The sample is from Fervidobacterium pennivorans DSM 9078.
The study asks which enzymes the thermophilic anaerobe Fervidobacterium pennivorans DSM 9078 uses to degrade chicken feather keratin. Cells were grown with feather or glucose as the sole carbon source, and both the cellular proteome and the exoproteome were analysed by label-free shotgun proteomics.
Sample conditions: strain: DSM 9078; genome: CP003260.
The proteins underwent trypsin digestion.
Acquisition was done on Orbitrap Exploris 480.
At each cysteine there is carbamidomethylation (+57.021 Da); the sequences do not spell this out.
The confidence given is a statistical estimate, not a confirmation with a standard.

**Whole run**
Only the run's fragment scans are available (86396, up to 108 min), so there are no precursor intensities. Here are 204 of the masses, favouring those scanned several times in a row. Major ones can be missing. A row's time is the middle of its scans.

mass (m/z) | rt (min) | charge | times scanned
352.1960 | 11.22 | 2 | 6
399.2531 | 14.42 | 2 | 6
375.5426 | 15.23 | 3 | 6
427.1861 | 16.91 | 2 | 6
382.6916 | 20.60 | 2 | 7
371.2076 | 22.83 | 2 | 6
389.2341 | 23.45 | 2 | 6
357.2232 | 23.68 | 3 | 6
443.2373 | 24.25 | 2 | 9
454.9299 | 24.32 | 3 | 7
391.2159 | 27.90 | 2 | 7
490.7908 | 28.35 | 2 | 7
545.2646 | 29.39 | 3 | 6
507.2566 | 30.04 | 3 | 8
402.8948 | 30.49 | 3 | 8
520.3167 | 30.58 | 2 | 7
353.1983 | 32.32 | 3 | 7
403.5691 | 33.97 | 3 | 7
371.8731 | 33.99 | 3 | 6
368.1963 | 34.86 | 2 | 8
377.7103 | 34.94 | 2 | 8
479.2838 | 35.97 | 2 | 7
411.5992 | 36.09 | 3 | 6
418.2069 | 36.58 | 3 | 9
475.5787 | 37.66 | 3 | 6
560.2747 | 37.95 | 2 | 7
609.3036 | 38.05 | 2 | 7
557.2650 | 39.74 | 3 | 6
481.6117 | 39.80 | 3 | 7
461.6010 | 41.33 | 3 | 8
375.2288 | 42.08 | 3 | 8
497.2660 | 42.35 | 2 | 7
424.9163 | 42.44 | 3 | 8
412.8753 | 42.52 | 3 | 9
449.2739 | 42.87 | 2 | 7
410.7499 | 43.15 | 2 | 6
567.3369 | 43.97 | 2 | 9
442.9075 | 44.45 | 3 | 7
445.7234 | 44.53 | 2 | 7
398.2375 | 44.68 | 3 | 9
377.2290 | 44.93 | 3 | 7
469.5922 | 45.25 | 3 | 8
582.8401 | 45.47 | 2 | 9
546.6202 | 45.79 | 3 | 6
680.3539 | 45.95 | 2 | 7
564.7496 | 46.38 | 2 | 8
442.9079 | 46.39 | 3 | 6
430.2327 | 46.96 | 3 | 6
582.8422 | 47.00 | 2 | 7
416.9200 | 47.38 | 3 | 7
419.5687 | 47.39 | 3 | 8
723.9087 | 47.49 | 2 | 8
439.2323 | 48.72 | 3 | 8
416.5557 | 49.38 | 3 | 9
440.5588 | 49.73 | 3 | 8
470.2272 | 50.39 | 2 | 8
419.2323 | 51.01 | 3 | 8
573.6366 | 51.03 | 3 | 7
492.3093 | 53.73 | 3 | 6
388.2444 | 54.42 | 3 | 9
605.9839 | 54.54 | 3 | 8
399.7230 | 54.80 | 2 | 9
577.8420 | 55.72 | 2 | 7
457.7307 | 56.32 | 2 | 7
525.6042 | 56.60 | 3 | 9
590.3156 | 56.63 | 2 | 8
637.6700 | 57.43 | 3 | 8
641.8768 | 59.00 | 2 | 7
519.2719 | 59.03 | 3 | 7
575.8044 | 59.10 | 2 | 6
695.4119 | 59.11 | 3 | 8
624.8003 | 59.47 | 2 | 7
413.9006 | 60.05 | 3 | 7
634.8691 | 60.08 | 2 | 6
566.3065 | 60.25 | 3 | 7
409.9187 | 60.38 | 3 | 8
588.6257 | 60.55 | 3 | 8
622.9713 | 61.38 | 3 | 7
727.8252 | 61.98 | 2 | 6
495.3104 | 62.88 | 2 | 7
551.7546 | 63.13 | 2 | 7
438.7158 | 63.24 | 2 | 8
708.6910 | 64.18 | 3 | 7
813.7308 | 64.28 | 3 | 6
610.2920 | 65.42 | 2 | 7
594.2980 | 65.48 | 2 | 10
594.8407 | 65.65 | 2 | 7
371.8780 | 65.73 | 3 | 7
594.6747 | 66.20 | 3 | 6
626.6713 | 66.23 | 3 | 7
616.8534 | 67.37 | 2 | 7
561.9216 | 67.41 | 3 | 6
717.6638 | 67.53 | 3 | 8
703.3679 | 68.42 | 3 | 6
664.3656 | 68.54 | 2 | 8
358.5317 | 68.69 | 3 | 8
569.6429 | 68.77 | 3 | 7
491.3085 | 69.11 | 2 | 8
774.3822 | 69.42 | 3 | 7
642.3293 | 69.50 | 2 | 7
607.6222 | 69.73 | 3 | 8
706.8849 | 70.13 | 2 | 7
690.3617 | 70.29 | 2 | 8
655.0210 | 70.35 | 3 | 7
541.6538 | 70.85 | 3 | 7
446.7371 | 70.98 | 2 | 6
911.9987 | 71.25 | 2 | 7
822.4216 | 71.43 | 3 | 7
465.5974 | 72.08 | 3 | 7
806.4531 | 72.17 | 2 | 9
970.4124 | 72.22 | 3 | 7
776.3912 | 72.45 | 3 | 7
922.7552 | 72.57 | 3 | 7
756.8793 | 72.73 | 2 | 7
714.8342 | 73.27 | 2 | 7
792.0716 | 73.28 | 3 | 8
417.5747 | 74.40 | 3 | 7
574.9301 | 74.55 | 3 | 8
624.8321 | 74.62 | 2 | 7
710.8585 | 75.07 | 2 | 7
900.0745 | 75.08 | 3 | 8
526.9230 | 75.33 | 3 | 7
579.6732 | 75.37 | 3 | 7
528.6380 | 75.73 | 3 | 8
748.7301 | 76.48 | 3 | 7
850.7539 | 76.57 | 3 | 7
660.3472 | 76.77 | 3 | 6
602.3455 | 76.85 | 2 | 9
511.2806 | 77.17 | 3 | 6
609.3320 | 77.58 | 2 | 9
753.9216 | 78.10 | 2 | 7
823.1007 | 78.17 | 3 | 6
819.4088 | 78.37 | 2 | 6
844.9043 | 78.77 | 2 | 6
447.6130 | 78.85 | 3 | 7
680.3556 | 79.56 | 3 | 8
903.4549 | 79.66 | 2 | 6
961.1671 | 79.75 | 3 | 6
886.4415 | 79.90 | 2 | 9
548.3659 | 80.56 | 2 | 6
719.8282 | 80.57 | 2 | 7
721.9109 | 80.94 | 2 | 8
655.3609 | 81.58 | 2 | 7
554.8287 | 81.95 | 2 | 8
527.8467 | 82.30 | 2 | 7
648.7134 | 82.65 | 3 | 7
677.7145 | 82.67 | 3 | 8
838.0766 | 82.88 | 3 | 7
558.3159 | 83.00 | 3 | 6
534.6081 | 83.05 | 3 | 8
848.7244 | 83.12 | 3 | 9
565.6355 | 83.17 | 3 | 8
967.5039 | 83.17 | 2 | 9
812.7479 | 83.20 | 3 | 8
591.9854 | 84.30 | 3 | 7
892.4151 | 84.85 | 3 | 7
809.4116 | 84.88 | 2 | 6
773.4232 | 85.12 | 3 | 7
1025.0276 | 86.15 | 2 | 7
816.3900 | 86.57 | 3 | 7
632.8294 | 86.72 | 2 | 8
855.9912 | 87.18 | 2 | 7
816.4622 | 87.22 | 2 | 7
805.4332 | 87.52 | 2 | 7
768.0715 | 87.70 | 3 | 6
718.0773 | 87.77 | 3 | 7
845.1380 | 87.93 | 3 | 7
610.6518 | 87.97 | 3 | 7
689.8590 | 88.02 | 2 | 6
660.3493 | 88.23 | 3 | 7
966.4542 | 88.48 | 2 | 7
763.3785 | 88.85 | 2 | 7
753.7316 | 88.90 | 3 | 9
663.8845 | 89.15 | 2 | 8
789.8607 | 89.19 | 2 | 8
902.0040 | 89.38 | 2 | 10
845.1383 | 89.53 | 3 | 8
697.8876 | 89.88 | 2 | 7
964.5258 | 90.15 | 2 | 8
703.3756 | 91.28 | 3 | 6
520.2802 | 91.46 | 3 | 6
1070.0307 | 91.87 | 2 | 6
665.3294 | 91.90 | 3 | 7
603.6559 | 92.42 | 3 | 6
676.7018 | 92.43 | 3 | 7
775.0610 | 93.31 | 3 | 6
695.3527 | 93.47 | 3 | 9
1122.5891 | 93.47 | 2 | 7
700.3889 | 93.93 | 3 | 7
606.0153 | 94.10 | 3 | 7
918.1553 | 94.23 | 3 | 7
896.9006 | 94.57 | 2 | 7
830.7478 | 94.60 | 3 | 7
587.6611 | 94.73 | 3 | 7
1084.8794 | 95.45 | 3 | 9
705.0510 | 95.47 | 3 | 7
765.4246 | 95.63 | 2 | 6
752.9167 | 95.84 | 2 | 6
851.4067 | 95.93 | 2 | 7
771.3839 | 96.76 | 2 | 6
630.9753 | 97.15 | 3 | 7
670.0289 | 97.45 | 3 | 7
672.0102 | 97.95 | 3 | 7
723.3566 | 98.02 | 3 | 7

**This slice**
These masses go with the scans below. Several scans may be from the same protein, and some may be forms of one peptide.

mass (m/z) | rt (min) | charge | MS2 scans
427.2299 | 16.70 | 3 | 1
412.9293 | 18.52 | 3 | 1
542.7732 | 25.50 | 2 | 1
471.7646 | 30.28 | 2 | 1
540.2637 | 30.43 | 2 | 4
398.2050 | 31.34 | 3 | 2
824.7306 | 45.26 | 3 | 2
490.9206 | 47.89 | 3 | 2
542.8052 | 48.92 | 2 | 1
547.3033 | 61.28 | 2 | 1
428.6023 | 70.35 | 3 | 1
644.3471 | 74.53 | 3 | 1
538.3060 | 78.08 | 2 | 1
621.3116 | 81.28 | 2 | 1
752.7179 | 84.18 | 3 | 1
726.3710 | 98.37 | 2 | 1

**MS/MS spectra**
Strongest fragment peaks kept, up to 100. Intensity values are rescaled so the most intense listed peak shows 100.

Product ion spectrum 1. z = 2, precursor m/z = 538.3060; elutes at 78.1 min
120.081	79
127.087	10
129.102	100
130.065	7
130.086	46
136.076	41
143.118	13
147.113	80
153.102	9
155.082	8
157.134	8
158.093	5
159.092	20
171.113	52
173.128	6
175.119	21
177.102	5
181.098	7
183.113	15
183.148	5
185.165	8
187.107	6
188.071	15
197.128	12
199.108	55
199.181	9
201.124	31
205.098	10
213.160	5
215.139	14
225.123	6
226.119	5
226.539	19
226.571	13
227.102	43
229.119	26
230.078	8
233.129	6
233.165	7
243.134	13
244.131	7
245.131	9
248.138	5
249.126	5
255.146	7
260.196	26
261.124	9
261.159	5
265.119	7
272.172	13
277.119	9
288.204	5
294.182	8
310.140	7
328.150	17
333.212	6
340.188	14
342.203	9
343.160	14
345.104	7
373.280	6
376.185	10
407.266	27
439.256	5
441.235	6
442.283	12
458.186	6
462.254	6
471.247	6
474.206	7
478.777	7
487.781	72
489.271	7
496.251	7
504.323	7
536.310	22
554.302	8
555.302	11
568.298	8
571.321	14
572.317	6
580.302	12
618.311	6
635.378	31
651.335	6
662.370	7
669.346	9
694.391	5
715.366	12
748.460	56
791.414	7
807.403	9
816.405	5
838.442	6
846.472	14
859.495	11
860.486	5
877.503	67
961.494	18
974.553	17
Shortlist:
* TPELVEFLK: confident
Protein: DNA-directed DNA polymerase (Ferpe_1094, H9UCF6)
Peak assignments:
* 147.113 = y1 +K
* 260.196 = y2 +L
* 407.266 = y3 +F
* 536.310 = y4 +E
* 635.378 = y5 +V
* 748.460 = y6 +L
* 877.503 = y7 +E
* 439.256 = y7++
* 974.553 = y8 +P
* 487.781 = y8++
* 199.108 = b2 +TP
* 328.150 = b3 +E
* 441.235 = b4 +L
* 669.346 = b6 +VE
* 816.405 = b7 +F
* 129.102 = y1-H2O
* 130.086 = y1-NH3
* 859.495 = y7-H2O
* 860.486 = y7-NH3
* 478.777 = y8-H2O++
* 181.098 = b2-H2O
* 310.140 = b3-H2O
* 651.335 = b6-H2O
* 171.113 = a2
* 185.165 = internal LV-CO
* 201.124 = internal VE-CO
* 213.160 = internal LV
* 215.139 = internal EL-CO
* 225.123 = internal EL-H2O
* 227.102 = internal PE
* 229.119 = internal VE
* 233.165 = internal FL-CO
* 243.134 = internal EL
* 249.126 = internal EF-CO
* 261.159 = internal FL
* 277.119 = internal EF
* 340.188 = internal PEL
* 342.203 = internal ELV
* 376.185 = internal VEF
* 471.247 = internal ELVE
* 489.271 = internal LVEF
* 568.298 = internal PELVE
* 715.366 = internal PELVEF
* 120.081 = Imm-F

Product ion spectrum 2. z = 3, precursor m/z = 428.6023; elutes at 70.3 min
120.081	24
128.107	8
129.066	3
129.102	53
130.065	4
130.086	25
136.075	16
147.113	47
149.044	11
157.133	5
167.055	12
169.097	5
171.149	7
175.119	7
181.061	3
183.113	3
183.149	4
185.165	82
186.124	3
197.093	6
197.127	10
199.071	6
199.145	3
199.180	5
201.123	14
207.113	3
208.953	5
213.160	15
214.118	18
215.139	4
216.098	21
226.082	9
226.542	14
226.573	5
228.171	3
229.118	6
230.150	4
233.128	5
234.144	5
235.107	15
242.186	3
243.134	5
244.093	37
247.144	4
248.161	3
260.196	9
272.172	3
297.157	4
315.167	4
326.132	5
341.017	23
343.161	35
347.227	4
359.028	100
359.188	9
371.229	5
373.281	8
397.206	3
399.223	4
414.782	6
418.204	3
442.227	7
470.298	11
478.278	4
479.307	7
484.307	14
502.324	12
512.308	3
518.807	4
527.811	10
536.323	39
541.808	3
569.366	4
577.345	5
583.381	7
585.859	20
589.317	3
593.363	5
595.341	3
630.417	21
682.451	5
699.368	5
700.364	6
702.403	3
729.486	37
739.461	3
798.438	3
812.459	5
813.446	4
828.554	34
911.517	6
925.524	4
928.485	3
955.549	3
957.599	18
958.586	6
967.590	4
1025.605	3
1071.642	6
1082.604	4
Shortlist:
* LVNEVVKELLK: confident
Protein: GatB/YqeY domain-containing protein (Ferpe_0992, H9UC58)
Peak assignments:
* 147.113 = y1 +K
* 260.196 = y2 +L
* 373.281 = y3 +L
* 502.324 = y4 +E
* 630.417 = y5 +K
* 729.486 = y6 +V
* 828.554 = y7 +V
* 414.782 = y7++
* 957.599 = y8 +E
* 479.307 = y8++
* 1071.642 = y9 +N
* 536.323 = y9++
* 585.859 = y10++ +V
* 213.160 = b2 +LV
* 911.517 = b8
* 129.102 = y1-H2O
* 130.086 = y1-NH3
* 242.186 = y2-H2O
* 484.307 = y4-H2O
* 470.298 = y8-H2O++
* 527.811 = y9-NH3++
* 577.345 = y10-NH3++
* 185.165 = a2
* 343.161 = internal VNE
* 371.229 = internal KEL
* 442.227 = internal VNEV

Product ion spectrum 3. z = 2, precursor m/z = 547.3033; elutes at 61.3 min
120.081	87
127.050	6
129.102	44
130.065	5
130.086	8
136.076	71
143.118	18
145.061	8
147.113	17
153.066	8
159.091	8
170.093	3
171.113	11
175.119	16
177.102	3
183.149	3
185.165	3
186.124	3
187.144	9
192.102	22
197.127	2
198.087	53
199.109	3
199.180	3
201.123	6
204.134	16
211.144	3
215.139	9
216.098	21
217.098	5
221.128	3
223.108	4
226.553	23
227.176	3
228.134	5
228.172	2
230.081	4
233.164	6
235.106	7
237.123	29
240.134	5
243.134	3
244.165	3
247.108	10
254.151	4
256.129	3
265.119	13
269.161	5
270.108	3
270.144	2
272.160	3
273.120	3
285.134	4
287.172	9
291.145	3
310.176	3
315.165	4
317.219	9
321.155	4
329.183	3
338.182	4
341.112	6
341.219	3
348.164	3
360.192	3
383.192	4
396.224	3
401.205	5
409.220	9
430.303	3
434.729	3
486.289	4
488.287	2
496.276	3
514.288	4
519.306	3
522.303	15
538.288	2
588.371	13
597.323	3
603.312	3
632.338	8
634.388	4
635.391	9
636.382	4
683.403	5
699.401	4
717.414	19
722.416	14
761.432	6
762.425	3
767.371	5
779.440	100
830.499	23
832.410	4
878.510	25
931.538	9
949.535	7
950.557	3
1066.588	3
Shortlist:
* GSAVGSLLAYR: confident
Protein: DNA-directed DNA polymerase (Ferpe_1094, H9UCF6)
Peak assignments:
* 175.119 = y1 +R
* 338.182 = y2 +Y
* 409.220 = y3 +A
* 522.303 = y4 +L
* 635.391 = y5 +L
* 722.416 = y6 +S
* 779.440 = y7 +G
* 878.510 = y8 +V
* 949.535 = y9 +A
* 145.061 = b2 +GS
* 216.098 = b3 +A
* 315.165 = b4 +V
* 321.155 = y2-NH3
* 761.432 = y7-H2O
* 931.538 = y9-H2O
* 127.050 = b2-H2O
* 198.087 = b3-H2O
* 287.172 = a4
* 228.134 = internal AVG
* 136.076 = Imm-Y
* 217.098 = b3 isotope

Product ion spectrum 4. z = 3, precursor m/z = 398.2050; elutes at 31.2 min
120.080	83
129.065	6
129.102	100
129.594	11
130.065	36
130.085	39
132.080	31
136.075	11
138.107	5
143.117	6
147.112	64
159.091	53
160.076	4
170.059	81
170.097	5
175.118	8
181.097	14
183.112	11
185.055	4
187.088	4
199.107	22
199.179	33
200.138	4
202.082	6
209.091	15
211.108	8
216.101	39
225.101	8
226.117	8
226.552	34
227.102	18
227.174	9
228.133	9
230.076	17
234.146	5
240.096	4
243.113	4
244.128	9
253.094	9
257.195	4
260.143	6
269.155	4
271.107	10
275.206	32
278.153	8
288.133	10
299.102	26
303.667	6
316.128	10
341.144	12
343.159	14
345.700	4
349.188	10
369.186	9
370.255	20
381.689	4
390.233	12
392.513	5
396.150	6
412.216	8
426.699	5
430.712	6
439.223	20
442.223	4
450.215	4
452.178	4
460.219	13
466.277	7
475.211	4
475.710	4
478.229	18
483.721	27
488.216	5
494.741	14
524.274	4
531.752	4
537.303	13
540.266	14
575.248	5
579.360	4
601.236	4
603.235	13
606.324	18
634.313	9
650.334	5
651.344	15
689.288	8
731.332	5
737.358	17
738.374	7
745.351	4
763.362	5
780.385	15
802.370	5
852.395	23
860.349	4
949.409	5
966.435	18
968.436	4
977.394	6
Shortlist:
* ILNDMKEAMK: confident
Protein: GatB/YqeY domain-containing protein (Ferpe_0992, H9UC58)
Peak assignments:
* 147.112 = y1 +K
* 278.153 = y2 +M
* 349.188 = y3 +A
* 478.229 = y4 +E
* 606.324 = y5 +K
* 303.667 = y5++
* 737.358 = y6 +M
* 369.186 = y6++
* 852.395 = y7 +D
* 426.699 = y7++
* 966.435 = y8 +N
* 483.721 = y8++
* 540.266 = y9++ +L
* 227.174 = b2 +IL
* 129.102 = y1-H2O
* 130.085 = y1-NH3
* 260.143 = y2-H2O
* 460.219 = y4-H2O
* 949.409 = y8-NH3
* 475.211 = y8-NH3++
* 531.752 = y9-NH3++
* 199.179 = a2
* 343.159 = internal LND
* 475.710 = y8-NH3++ isotope

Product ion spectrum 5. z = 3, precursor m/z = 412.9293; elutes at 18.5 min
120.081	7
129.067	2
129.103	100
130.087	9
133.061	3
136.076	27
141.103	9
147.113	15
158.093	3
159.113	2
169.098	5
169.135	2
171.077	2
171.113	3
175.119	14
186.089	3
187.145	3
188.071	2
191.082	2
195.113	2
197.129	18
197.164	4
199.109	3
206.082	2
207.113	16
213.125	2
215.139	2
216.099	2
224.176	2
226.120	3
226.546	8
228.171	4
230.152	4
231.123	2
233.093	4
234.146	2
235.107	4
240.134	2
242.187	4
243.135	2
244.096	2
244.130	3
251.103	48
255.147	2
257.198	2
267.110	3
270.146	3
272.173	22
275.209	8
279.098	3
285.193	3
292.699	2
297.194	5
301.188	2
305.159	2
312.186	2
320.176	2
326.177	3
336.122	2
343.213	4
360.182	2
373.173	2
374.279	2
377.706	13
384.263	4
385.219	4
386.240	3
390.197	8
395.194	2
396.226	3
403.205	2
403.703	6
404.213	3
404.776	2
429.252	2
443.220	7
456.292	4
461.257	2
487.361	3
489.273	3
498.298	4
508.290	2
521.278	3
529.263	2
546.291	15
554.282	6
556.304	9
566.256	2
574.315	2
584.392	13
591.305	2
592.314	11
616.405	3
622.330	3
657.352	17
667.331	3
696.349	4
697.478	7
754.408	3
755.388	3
Shortlist:
* LKHEIELVKK: fairly confident
Protein: DNA-directed DNA polymerase (Ferpe_1094, H9UCF6)
Peak assignments:
* 147.113 = y1 +K
* 275.209 = y2 +K
* 374.279 = y3 +V
* 487.361 = y4 +L
* 616.405 = y5 +E
* 498.298 = y8++ +HEI
* 242.187 = b2 +LK
* 508.290 = b4 +HE
* 129.103 = y1-H2O
* 130.087 = y1-NH3
* 257.198 = y2-H2O
* 224.176 = b2-H2O

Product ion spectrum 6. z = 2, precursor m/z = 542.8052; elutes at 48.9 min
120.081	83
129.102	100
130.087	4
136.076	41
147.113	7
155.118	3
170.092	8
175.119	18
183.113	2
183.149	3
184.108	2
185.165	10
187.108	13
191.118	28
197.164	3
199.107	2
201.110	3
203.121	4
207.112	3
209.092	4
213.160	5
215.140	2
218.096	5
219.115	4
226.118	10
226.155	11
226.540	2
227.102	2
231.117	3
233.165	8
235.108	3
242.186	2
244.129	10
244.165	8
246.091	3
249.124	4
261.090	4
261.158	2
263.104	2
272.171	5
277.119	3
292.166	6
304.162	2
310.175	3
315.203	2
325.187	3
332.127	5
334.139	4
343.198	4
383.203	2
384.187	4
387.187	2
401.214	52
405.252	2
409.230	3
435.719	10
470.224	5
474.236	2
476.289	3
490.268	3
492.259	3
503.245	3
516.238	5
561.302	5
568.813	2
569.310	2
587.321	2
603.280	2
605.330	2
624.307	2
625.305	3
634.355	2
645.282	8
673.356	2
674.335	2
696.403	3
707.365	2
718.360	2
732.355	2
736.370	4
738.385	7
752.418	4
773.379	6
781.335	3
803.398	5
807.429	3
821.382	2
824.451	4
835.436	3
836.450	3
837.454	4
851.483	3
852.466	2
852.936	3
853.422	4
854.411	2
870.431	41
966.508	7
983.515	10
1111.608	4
Shortlist:
* FLQTATIYK: leaning
Protein: DNA-directed DNA polymerase (Ferpe_1094, H9UCF6), if the peptide is right
Peak assignments:
* 147.113 = y1 +K
* 310.175 = y2 +Y
* 696.403 = y6
* 824.451 = y7 +Q
* 261.158 = b2 +FL
* 490.268 = b4 +QT
* 561.302 = b5 +A
* 129.102 = y1-H2O
* 130.087 = y1-NH3
* 292.166 = y2-H2O
* 405.252 = y3-H2O
* 807.429 = y7-NH3
* 233.165 = a2
* 325.187 = internal LQT-H2O
* 343.198 = internal LQT
* 120.081 = Imm-F
* 136.076 = Imm-Y

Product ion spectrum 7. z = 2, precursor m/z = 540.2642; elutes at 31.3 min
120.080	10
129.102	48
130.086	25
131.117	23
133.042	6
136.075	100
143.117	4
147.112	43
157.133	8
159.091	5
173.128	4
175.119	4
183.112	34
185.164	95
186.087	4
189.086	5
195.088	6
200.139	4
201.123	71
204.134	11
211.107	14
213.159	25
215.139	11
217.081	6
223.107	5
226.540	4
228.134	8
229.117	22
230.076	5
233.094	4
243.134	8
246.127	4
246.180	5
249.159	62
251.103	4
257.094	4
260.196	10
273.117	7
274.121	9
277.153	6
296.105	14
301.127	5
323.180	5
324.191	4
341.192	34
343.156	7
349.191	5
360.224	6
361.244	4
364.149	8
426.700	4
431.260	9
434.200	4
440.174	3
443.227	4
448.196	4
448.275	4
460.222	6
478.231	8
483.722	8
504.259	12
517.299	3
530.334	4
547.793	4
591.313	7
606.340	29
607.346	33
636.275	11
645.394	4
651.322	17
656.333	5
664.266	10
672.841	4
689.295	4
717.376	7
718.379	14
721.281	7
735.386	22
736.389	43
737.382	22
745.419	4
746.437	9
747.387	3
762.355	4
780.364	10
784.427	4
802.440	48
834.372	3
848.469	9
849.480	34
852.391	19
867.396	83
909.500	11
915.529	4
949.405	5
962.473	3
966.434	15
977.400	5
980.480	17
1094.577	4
Against scan 4, the neutral mass is about 113.08 Da lighter. The peaks in common include scan 4's y1, y3, y4, y7, y7++, y8 and y8++.
Shortlist:
* LNDMKEAMK: leaning
Protein: GatB/YqeY domain-containing protein (Ferpe_0992, H9UC58), if the peptide is right
Peak assignments:
* 147.112 = y1 +K
* 349.191 = y3 +AM
* 478.231 = y4 +E
* 852.391 = y7 +DMK
* 426.700 = y7++
* 966.434 = y8 +N
* 483.722 = y8++
* 228.134 = b2 +LN
* 343.156 = b3 +D
* 129.102 = y1-H2O
* 130.086 = y1-NH3
* 460.222 = y4-H2O
* 834.372 = y7-H2O
* 949.405 = y8-NH3
* 211.107 = b2-NH3
* 200.139 = a2

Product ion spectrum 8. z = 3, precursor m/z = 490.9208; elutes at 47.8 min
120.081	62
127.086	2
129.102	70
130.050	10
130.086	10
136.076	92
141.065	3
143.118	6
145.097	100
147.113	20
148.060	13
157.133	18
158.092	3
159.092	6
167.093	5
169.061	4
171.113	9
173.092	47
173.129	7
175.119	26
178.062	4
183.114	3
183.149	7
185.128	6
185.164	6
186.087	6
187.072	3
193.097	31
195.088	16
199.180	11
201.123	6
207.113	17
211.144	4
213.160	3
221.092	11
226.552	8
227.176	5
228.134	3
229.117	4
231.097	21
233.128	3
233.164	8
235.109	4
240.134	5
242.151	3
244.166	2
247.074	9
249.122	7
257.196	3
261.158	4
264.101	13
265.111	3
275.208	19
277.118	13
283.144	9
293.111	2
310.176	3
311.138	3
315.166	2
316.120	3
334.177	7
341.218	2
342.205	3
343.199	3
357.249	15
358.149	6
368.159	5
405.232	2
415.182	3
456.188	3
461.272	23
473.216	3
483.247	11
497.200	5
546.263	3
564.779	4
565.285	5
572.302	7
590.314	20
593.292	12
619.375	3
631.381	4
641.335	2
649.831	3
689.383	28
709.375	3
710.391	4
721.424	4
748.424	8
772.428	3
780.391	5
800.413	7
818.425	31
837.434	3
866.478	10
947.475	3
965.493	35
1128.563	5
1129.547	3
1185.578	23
Shortlist:
* TAIGYFEVEGEKK: confident
Protein: GatB/YqeY domain-containing protein (Ferpe_0992, H9UC58)
Peak assignments:
* 147.113 = y1 +K
* 275.208 = y2 +K
* 461.272 = y4 +GE
* 590.314 = y5 +E
* 689.383 = y6 +V
* 818.425 = y7 +E
* 965.493 = y8 +F
* 483.247 = y8++
* 1128.563 = y9 +Y
* 564.779 = y9++
* 1185.578 = y10 +G
* 593.292 = y10++
* 649.831 = y11++ +I
* 173.092 = b2 +TA
* 343.199 = b4 +IG
* 129.102 = y1-H2O
* 130.086 = y1-NH3
* 257.196 = y2-H2O
* 572.302 = y5-H2O
* 800.413 = y7-H2O
* 947.475 = y8-H2O
* 145.097 = a2
* 143.118 = internal IG-CO
* 157.133 = internal AI-CO
* 169.061 = internal EG-H2O
* 171.113 = internal IG
* 185.128 = internal AI
* 187.072 = internal EG
* 193.097 = internal GY-CO
* 201.123 = internal EV-CO
* 221.092 = internal GY
* 229.117 = internal EV
* 242.151 = internal AIG
* 249.122 = internal FE-CO
* 277.118 = internal FE
* 283.144 = internal YF-CO
* 311.138 = internal YF
* 315.166 = internal GEK
* 334.177 = internal IGY
* 368.159 = internal GYF
* 415.182 = internal EVEG
* 497.200 = internal GYFE
* 120.081 = Imm-F
* 136.076 = Imm-Y
* 565.285 = y9++ isotope

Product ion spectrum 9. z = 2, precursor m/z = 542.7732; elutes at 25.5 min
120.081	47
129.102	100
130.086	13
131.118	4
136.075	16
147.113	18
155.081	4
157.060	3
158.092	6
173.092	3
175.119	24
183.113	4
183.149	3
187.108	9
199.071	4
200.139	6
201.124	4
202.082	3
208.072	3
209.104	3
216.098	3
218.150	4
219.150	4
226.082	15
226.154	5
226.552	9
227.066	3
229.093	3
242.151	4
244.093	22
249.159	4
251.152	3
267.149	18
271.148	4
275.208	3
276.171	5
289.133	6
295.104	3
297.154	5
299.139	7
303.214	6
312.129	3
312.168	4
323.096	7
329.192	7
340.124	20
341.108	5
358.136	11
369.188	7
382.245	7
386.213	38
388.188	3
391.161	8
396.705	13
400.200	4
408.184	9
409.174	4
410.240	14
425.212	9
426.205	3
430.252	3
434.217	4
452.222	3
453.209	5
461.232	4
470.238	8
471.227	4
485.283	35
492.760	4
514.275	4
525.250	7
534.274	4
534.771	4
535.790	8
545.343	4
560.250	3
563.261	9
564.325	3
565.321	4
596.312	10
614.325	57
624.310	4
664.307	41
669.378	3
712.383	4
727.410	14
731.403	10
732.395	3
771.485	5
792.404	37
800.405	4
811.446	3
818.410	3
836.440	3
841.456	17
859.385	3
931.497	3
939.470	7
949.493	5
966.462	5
Shortlist:
* ENNIEVGPGR: confident
Protein: DNA-directed DNA polymerase (Ferpe_1094, H9UCF6)
Peak assignments:
* 175.119 = y1 +R
* 329.192 = y3 +PG
* 386.213 = y4 +G
* 485.283 = y5 +V
* 614.325 = y6 +E
* 727.410 = y7 +I
* 841.456 = y8 +N
* 244.093 = b2 +EN
* 358.136 = b3 +N
* 158.092 = y1-NH3
* 312.168 = y3-NH3
* 369.188 = y4-NH3
* 596.312 = y6-H2O
* 226.082 = b2-H2O
* 227.066 = b2-NH3
* 340.124 = b3-H2O
* 341.108 = b3-NH3
* 453.209 = b4-H2O
* 216.098 = a2

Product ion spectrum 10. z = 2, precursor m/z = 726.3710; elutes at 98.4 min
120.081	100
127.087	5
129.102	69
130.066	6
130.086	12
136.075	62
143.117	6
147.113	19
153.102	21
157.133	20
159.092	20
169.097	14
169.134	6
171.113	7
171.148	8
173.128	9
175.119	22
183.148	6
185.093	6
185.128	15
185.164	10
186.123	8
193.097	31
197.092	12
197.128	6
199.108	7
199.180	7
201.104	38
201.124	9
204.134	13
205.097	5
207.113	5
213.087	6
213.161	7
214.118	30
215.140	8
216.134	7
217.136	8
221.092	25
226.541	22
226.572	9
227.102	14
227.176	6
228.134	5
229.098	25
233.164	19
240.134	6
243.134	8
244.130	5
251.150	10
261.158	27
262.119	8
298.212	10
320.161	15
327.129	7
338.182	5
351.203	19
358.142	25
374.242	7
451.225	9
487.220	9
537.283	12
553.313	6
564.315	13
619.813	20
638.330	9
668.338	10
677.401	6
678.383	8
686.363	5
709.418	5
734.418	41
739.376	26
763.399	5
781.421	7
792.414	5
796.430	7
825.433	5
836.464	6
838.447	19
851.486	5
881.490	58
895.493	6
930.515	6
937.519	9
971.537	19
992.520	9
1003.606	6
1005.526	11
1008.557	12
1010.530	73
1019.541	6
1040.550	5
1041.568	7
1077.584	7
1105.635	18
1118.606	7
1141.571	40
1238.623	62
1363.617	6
Shortlist:
* VNPMEFGLLFER: confident
Protein: DNA-directed DNA polymerase (Ferpe_1094, H9UCF6)
Peak assignments:
* 175.119 = y1 +R
* 451.225 = y3 +FE
* 564.315 = y4 +L
* 677.401 = y5 +L
* 734.418 = y6 +G
* 881.490 = y7 +F
* 1010.530 = y8 +E
* 1141.571 = y9 +M
* 1238.623 = y10 +P
* 619.813 = y10++
* 214.118 = b2 +VN
* 992.520 = y8-H2O
* 197.092 = b2-NH3
* 186.123 = a2
* 358.142 = internal PME
* 374.242 = internal LLF
* 120.081 = Imm-F
Apparently also in the isolation window: GYVIELSKDYAVVTTWFGK (3+), giving y1 147.113, y2 204.134, b2 221.092, b3 320.161, y3 351.203, y4 537.283, y5 638.330, y6 739.376, y7 838.447, y8 937.519, b9 1005.526, y9 1008.557

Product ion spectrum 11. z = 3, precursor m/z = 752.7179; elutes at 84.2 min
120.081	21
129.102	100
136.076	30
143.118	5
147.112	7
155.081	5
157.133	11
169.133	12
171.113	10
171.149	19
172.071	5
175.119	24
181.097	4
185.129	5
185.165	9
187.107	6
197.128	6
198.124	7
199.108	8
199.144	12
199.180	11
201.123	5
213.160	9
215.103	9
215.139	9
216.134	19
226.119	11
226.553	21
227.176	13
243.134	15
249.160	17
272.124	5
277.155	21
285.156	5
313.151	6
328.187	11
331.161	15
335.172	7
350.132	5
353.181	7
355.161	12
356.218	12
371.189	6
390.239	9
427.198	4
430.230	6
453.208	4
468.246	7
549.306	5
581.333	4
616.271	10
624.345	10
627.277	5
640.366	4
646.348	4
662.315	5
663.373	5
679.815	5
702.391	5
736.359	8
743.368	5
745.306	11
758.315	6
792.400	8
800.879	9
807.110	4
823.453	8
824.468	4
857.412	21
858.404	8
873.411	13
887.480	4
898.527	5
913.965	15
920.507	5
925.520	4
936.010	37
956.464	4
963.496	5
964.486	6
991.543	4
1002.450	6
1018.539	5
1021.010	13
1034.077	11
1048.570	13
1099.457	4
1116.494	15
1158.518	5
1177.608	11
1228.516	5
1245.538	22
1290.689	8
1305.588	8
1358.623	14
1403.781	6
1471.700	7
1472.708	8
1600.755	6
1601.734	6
Shortlist:
* SKDVLLELLENEKEYYDR: confident
Protein: DNA-directed DNA polymerase (Ferpe_1094, H9UCF6)
Peak assignments:
* 175.119 = y1 +R
* 453.208 = y3 +YD
* 616.271 = y4 +Y
* 873.411 = y6 +KE
* 1002.450 = y7 +E
* 1116.494 = y8 +N
* 1245.538 = y9 +E
* 1358.623 = y10 +L
* 679.815 = y10++
* 1471.700 = y11 +L
* 736.359 = y11++
* 1600.755 = y12 +E
* 800.879 = y12++
* 857.412 = y13++ +L
* 913.965 = y14++ +L
* 963.496 = y15++ +V
* 1021.010 = y16++ +D
* 216.134 = b2 +SK
* 331.161 = b3 +D
* 430.230 = b4 +V
* 898.527 = b8
* 1228.516 = y9-NH3
* 198.124 = b2-H2O
* 199.108 = b2-NH3
* 313.151 = b3-H2O
* 328.187 = internal DVL
* 356.218 = internal LLE
* 136.076 = Imm-Y
* 1472.708 = y11 isotope

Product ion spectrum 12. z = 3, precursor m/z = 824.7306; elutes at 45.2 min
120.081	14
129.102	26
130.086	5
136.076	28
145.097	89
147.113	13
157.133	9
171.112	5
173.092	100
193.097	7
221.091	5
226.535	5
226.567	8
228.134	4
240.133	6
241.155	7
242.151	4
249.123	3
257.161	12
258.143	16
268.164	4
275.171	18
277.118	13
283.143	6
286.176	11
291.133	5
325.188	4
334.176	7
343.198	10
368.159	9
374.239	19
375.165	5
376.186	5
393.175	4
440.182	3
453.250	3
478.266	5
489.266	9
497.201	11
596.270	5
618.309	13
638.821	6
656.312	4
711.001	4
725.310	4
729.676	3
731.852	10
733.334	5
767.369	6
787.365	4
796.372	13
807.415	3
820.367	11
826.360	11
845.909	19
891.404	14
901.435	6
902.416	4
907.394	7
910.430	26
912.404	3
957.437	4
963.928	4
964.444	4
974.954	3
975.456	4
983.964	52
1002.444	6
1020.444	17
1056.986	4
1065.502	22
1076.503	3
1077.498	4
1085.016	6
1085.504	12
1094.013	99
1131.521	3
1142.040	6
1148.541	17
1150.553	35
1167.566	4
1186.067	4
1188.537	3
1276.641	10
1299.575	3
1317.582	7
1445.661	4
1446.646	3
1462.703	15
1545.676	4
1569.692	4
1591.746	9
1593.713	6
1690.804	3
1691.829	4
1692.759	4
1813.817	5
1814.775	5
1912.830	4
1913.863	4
Against scan 8, the neutral mass is about 1001.43 Da heavier. The peaks in common include that scan's b2, b4 and y1. Moved by the same mass, divided by the ion's charge: scan 8's y2 to 1276.641 (y11 here), y4 to 1462.703 (y13 here), y5 to 1591.746 (y14 here), y6 to 1690.804 (y15 here), y8++ to 983.964 (y17++ here).
Shortlist:
* TAIGYFEVEGEKKEASDEDVQK: confident
Protein: GatB/YqeY domain-containing protein (Ferpe_0992, H9UC58)
Peak assignments:
* 147.113 = y1 +K
* 275.171 = y2 +Q
* 374.239 = y3 +V
* 489.266 = y4 +D
* 618.309 = y5 +E
* 733.334 = y6 +D
* 820.367 = y7 +S
* 891.404 = y8 +A
* 1020.444 = y9 +E
* 1148.541 = y10 +K
* 1276.641 = y11 +K
* 638.821 = y11++
* 1462.703 = y13 +GE
* 731.852 = y13++
* 1591.746 = y14 +E
* 796.372 = y14++
* 1690.804 = y15 +V
* 845.909 = y15++
* 910.430 = y16++ +E
* 983.964 = y17++ +F
* 1065.502 = y18++ +Y
* 1094.013 = y19++ +G
* 729.676 = y19+++
* 1150.553 = y20++ +I
* 767.369 = y20+++
* 1186.067 = y21++ +A
* 173.092 = b2 +TA
* 286.176 = b3 +I
* 343.198 = b4 +G
* 129.102 = y1-H2O
* 130.086 = y1-NH3
* 257.161 = y2-H2O
* 258.143 = y2-NH3
* 1002.444 = y9-H2O
* 1131.521 = y10-NH3
* 1445.661 = y13-NH3
* 787.365 = y14-H2O++
* 901.435 = y16-H2O++
* 974.954 = y17-H2O++
* 975.456 = y17-NH3++
* 1056.986 = y18-NH3++
* 1085.504 = y19-NH3++
* 1142.040 = y20-NH3++
* 268.164 = b3-H2O
* 325.188 = b4-H2O
* 145.097 = a2
* 171.112 = internal IG
* 193.097 = internal GY-CO
* 221.091 = internal GY
* 228.134 = internal VQ
* 242.151 = internal AIG
* 249.123 = internal FE-CO
* 277.118 = internal FE
* 334.176 = internal IGY
* 368.159 = internal GYF
* 376.186 = internal FEV
* 440.182 = internal YFE
* 497.201 = internal GYFE
* 120.081 = Imm-F
* 136.076 = Imm-Y

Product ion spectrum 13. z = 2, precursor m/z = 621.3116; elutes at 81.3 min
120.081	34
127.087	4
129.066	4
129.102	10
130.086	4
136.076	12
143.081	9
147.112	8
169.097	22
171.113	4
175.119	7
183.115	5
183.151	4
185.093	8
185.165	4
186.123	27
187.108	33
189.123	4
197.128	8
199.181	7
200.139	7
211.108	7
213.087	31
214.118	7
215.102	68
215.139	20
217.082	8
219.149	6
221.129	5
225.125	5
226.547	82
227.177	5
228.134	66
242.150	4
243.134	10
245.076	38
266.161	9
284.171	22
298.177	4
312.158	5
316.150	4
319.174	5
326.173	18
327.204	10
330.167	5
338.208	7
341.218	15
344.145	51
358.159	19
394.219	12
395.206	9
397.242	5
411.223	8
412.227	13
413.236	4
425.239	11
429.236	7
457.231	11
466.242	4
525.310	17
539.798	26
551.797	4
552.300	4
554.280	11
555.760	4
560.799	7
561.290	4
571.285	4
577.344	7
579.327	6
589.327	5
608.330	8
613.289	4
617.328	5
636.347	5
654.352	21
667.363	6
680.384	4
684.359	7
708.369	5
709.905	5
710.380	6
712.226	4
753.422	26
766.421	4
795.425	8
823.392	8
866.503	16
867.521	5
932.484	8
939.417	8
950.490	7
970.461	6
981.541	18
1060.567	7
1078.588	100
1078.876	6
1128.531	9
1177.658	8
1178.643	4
Shortlist:
* IGTFDEIFGSR: fairly confident
Protein: DNA-directed DNA polymerase (Ferpe_1094, H9UCF6)
Peak assignments:
* 175.119 = y1 +R
* 319.174 = y3 +GS
* 466.242 = y4 +F
* 579.327 = y5 +I
* 708.369 = y6 +E
* 823.392 = y7 +D
* 970.461 = y8 +F
* 1128.531 = y10 +GT
* 171.113 = b2 +IG
* 555.760 = y10-H2O++
* 120.081 = Imm-F
Apparently also in the isolation window: VDEILNVPDLVEIQHK (3+), giving y1 147.112, b2 215.102, y2 284.171, b3 344.145, b4 457.231, y5 654.352, b6 684.359, y6 753.422, y7 866.503, y8 981.541, y9 1078.588, y10 1177.658

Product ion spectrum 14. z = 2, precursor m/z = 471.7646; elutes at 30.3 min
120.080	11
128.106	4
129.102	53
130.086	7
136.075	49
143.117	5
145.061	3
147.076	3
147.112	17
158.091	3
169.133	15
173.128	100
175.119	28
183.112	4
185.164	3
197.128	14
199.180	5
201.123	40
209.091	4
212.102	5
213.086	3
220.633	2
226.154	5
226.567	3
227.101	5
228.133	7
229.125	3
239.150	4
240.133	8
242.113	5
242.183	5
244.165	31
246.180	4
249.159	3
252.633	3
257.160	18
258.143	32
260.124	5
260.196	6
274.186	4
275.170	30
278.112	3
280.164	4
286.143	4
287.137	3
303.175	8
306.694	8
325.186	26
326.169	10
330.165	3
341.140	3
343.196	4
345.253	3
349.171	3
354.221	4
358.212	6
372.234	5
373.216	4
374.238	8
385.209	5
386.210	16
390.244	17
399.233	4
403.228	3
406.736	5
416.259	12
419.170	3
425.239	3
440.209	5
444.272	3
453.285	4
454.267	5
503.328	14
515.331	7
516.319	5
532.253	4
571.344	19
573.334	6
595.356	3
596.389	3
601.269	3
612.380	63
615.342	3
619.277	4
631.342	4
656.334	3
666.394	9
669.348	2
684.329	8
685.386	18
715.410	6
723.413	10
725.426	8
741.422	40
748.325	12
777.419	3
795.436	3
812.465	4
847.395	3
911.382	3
Shortlist:
* SGINPEVVK: leaning
Protein: DNA-directed DNA polymerase (Ferpe_1094, H9UCF6), if the peptide is right
Peak assignments:
* 147.112 = y1 +K
* 246.180 = y2 +V
* 345.253 = y3 +V
* 571.344 = y5 +PE
* 685.386 = y6 +N
* 343.196 = y6++
* 145.061 = b2 +SG
* 258.143 = b3 +I
* 129.102 = y1-H2O
* 130.086 = y1-NH3
* 240.133 = b3-H2O
Apparently also in the isolation window: TVEPVLQR (2+), giving y1 175.119, b2 201.123, y2 303.175, b3 330.165, y3 416.259, y4 515.331, y5 612.380, y6 741.422

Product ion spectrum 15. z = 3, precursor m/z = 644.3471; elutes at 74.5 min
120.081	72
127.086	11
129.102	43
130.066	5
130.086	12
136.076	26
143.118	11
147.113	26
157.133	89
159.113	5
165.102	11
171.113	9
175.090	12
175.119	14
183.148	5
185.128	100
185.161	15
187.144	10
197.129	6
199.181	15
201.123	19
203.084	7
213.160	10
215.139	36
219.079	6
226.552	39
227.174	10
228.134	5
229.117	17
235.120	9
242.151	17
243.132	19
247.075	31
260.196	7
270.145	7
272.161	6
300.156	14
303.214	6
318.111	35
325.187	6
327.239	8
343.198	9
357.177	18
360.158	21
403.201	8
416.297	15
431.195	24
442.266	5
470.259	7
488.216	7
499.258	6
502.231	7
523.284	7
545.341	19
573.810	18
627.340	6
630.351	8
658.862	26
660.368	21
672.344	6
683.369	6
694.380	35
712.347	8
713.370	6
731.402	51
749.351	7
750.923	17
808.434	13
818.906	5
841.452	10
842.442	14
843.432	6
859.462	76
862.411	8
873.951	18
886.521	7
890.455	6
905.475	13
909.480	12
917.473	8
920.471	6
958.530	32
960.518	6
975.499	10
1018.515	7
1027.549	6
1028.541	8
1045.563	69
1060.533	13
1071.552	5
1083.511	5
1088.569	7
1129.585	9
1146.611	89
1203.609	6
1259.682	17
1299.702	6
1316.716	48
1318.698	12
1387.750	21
Shortlist:
* IAMDLAGLTSVQADELRK: confident
Protein: DNA-directed DNA polymerase (Ferpe_1094, H9UCF6)
Peak assignments:
* 147.113 = y1 +K
* 303.214 = y2 +R
* 416.297 = y3 +L
* 545.341 = y4 +E
* 660.368 = y5 +D
* 731.402 = y6 +A
* 859.462 = y7 +Q
* 958.530 = y8 +V
* 1045.563 = y9 +S
* 523.284 = y9++
* 1146.611 = y10 +T
* 573.810 = y10++
* 630.351 = y11++ +L
* 1316.716 = y12 +G
* 658.862 = y12++
* 1387.750 = y13 +A
* 694.380 = y13++
* 750.923 = y14++ +L
* 808.434 = y15++ +D
* 873.951 = y16++ +M
* 909.480 = y17++ +A
* 185.128 = b2 +IA
* 431.195 = b4 +MD
* 672.344 = b7 +LAG
* 129.102 = y1-H2O
* 130.086 = y1-NH3
* 841.452 = y7-H2O
* 842.442 = y7-NH3
* 1027.549 = y9-H2O
* 1028.541 = y9-NH3
* 1129.585 = y10-NH3
* 157.133 = a2
* 403.201 = a4
* 143.118 = internal GL-CO
* 171.113 = internal GL
* 175.090 = internal AM-CO
* 187.144 = internal LT-CO
* 197.129 = internal LT-H2O
* 201.123 = internal DL-CO
* 203.084 = internal AM
* 215.139 = internal LT
* 219.079 = internal MD-CO
* 228.134 = internal VQ
* 229.117 = internal DL
* 242.151 = internal LAG
* 243.132 = internal EL
* 247.075 = internal MD
* 272.161 = internal GLT
* 300.156 = internal DLA
* 318.111 = internal AMD
* 343.198 = internal AGLT
* 357.177 = internal DLAG
* 360.158 = internal MDL

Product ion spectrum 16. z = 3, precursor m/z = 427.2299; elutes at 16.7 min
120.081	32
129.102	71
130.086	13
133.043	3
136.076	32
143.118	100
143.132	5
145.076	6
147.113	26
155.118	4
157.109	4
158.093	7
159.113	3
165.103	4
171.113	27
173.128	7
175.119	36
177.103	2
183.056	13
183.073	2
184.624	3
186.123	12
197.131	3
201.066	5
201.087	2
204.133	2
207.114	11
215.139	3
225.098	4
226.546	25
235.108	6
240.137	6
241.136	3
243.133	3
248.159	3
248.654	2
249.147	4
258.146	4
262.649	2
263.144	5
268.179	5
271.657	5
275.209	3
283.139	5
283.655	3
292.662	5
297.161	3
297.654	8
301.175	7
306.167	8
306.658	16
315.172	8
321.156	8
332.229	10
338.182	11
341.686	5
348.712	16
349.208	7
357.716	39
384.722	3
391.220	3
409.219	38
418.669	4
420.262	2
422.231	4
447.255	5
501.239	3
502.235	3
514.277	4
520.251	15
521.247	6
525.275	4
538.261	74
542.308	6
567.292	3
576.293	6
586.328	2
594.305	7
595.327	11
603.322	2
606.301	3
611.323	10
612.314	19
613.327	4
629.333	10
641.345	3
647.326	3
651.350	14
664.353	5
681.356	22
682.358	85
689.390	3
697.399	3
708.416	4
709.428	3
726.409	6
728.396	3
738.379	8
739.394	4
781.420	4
Shortlist:
* KRQESIEAYR: confident
Protein: GatB/YqeY domain-containing protein (Ferpe_0992, H9UC58)
Peak assignments:
* 175.119 = y1 +R
* 338.182 = y2 +Y
* 409.219 = y3 +A
* 538.261 = y4 +E
* 651.350 = y5 +I
* 738.379 = y6 +S
* 576.293 = y9++ +RQE
* 542.308 = b4
* 271.657 = b4++
* 629.333 = b5 +S
* 315.172 = b5++
* 157.109 = y1-H2O
* 158.093 = y1-NH3
* 321.156 = y2-NH3
* 520.251 = y4-H2O
* 567.292 = y9-H2O++
* 268.179 = b2-NH3
* 525.275 = b4-NH3
* 262.649 = b4-H2O++
* 263.144 = b4-NH3++
* 611.323 = b5-H2O
* 612.314 = b5-NH3
* 306.167 = b5-H2O++
* 306.658 = b5-NH3++
* 501.239 = internal RQES
* 136.076 = Imm-Y
Apparently also in the isolation window: AVSFDGKK (2+), giving y1 147.113, b2 171.113, b3 258.146, y2 275.209, y3 332.229, y4 447.255, y6 681.356

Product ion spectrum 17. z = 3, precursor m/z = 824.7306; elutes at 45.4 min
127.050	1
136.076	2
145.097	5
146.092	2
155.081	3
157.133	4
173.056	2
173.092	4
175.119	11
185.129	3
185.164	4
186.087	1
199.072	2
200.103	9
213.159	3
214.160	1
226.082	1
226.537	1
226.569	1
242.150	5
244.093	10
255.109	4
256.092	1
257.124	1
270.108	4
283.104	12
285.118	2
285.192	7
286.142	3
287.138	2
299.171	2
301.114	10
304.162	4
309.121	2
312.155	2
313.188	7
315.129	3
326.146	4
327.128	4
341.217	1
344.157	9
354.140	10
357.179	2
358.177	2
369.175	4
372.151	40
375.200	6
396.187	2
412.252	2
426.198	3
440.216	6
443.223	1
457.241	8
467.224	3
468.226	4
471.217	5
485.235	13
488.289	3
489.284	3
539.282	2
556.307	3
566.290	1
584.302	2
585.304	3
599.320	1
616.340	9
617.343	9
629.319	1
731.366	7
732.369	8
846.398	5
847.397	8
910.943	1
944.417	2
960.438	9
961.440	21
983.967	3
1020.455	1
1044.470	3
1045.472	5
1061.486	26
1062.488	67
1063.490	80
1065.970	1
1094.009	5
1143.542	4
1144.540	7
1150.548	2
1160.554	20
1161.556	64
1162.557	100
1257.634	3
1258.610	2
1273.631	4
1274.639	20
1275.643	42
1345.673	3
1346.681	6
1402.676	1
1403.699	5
The same precursor as scan 12 and at about the same time. Recurring here: scan 12's b2, y9, y17++, y19++ and y20++.
Shortlist:
* TAIGYFEVEGEKKEASDEDVQK: tentative
Protein: GatB/YqeY domain-containing protein (Ferpe_0992, H9UC58), if the peptide is right
Peak assignments:
* 1020.455 = y9
* 983.967 = y17++
* 1094.009 = y19++ +GY
* 1150.548 = y20++ +I
* 173.092 = b2 +TA
* 1258.610 = y11-H2O
* 155.081 = b2-H2O
* 145.097 = a2
* 136.076 = Imm-Y

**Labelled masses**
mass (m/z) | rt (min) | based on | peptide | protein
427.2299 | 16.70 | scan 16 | KRQESIEAYR | GatB/YqeY domain-containing protein (H9UC58)
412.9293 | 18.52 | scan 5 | LKHEIELVKK | DNA-directed DNA polymerase (H9UCF6)
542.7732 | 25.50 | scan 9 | ENNIEVGPGR | DNA-directed DNA polymerase (H9UCF6)
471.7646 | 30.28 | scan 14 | SGINPEVVK (uncertain) | DNA-directed DNA polymerase (H9UCF6), if the peptide is right
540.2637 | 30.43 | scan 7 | LNDMKEAMK (uncertain) | GatB/YqeY domain-containing protein (H9UC58), if the peptide is right
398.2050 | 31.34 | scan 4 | ILNDMKEAMK | GatB/YqeY domain-containing protein (H9UC58)
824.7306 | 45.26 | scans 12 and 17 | TAIGYFEVEGEKKEASDEDVQK | GatB/YqeY domain-containing protein (H9UC58)
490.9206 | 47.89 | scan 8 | TAIGYFEVEGEKK | GatB/YqeY domain-containing protein (H9UC58)
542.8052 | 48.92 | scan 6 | FLQTATIYK (uncertain) | DNA-directed DNA polymerase (H9UCF6), if the peptide is right
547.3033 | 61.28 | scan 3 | GSAVGSLLAYR | DNA-directed DNA polymerase (H9UCF6)
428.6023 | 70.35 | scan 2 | LVNEVVKELLK | GatB/YqeY domain-containing protein (H9UC58)
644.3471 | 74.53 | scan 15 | IAMDLAGLTSVQADELRK | DNA-directed DNA polymerase (H9UCF6)
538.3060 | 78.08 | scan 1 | TPELVEFLK | DNA-directed DNA polymerase (H9UCF6)
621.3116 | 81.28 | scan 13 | IGTFDEIFGSR | DNA-directed DNA polymerase (H9UCF6)
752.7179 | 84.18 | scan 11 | SKDVLLELLENEKEYYDR | DNA-directed DNA polymerase (H9UCF6)
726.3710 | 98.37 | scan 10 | VNPMEFGLLFER | DNA-directed DNA polymerase (H9UCF6)

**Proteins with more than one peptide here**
- Scans 1, 3, 5, 9, 10, 11, 13 and 15: 8 peptides of DNA-directed DNA polymerase (Ferpe_1094, H9UCF6). These scans cover residues 75-83, 150-177, 196-216, 222-233, 478-495 and 660-670 of its 840 residues. Scans 6 and 14 may belong here too.
- Scans 2, 4, 8, 12 and 16: 5 peptides of GatB/YqeY domain-containing protein (Ferpe_0992, H9UC58). These scans cover residues 7-16, 31-52, 60-69 and 137-147 of its 147 residues. Scans 7 and 17 may belong here too.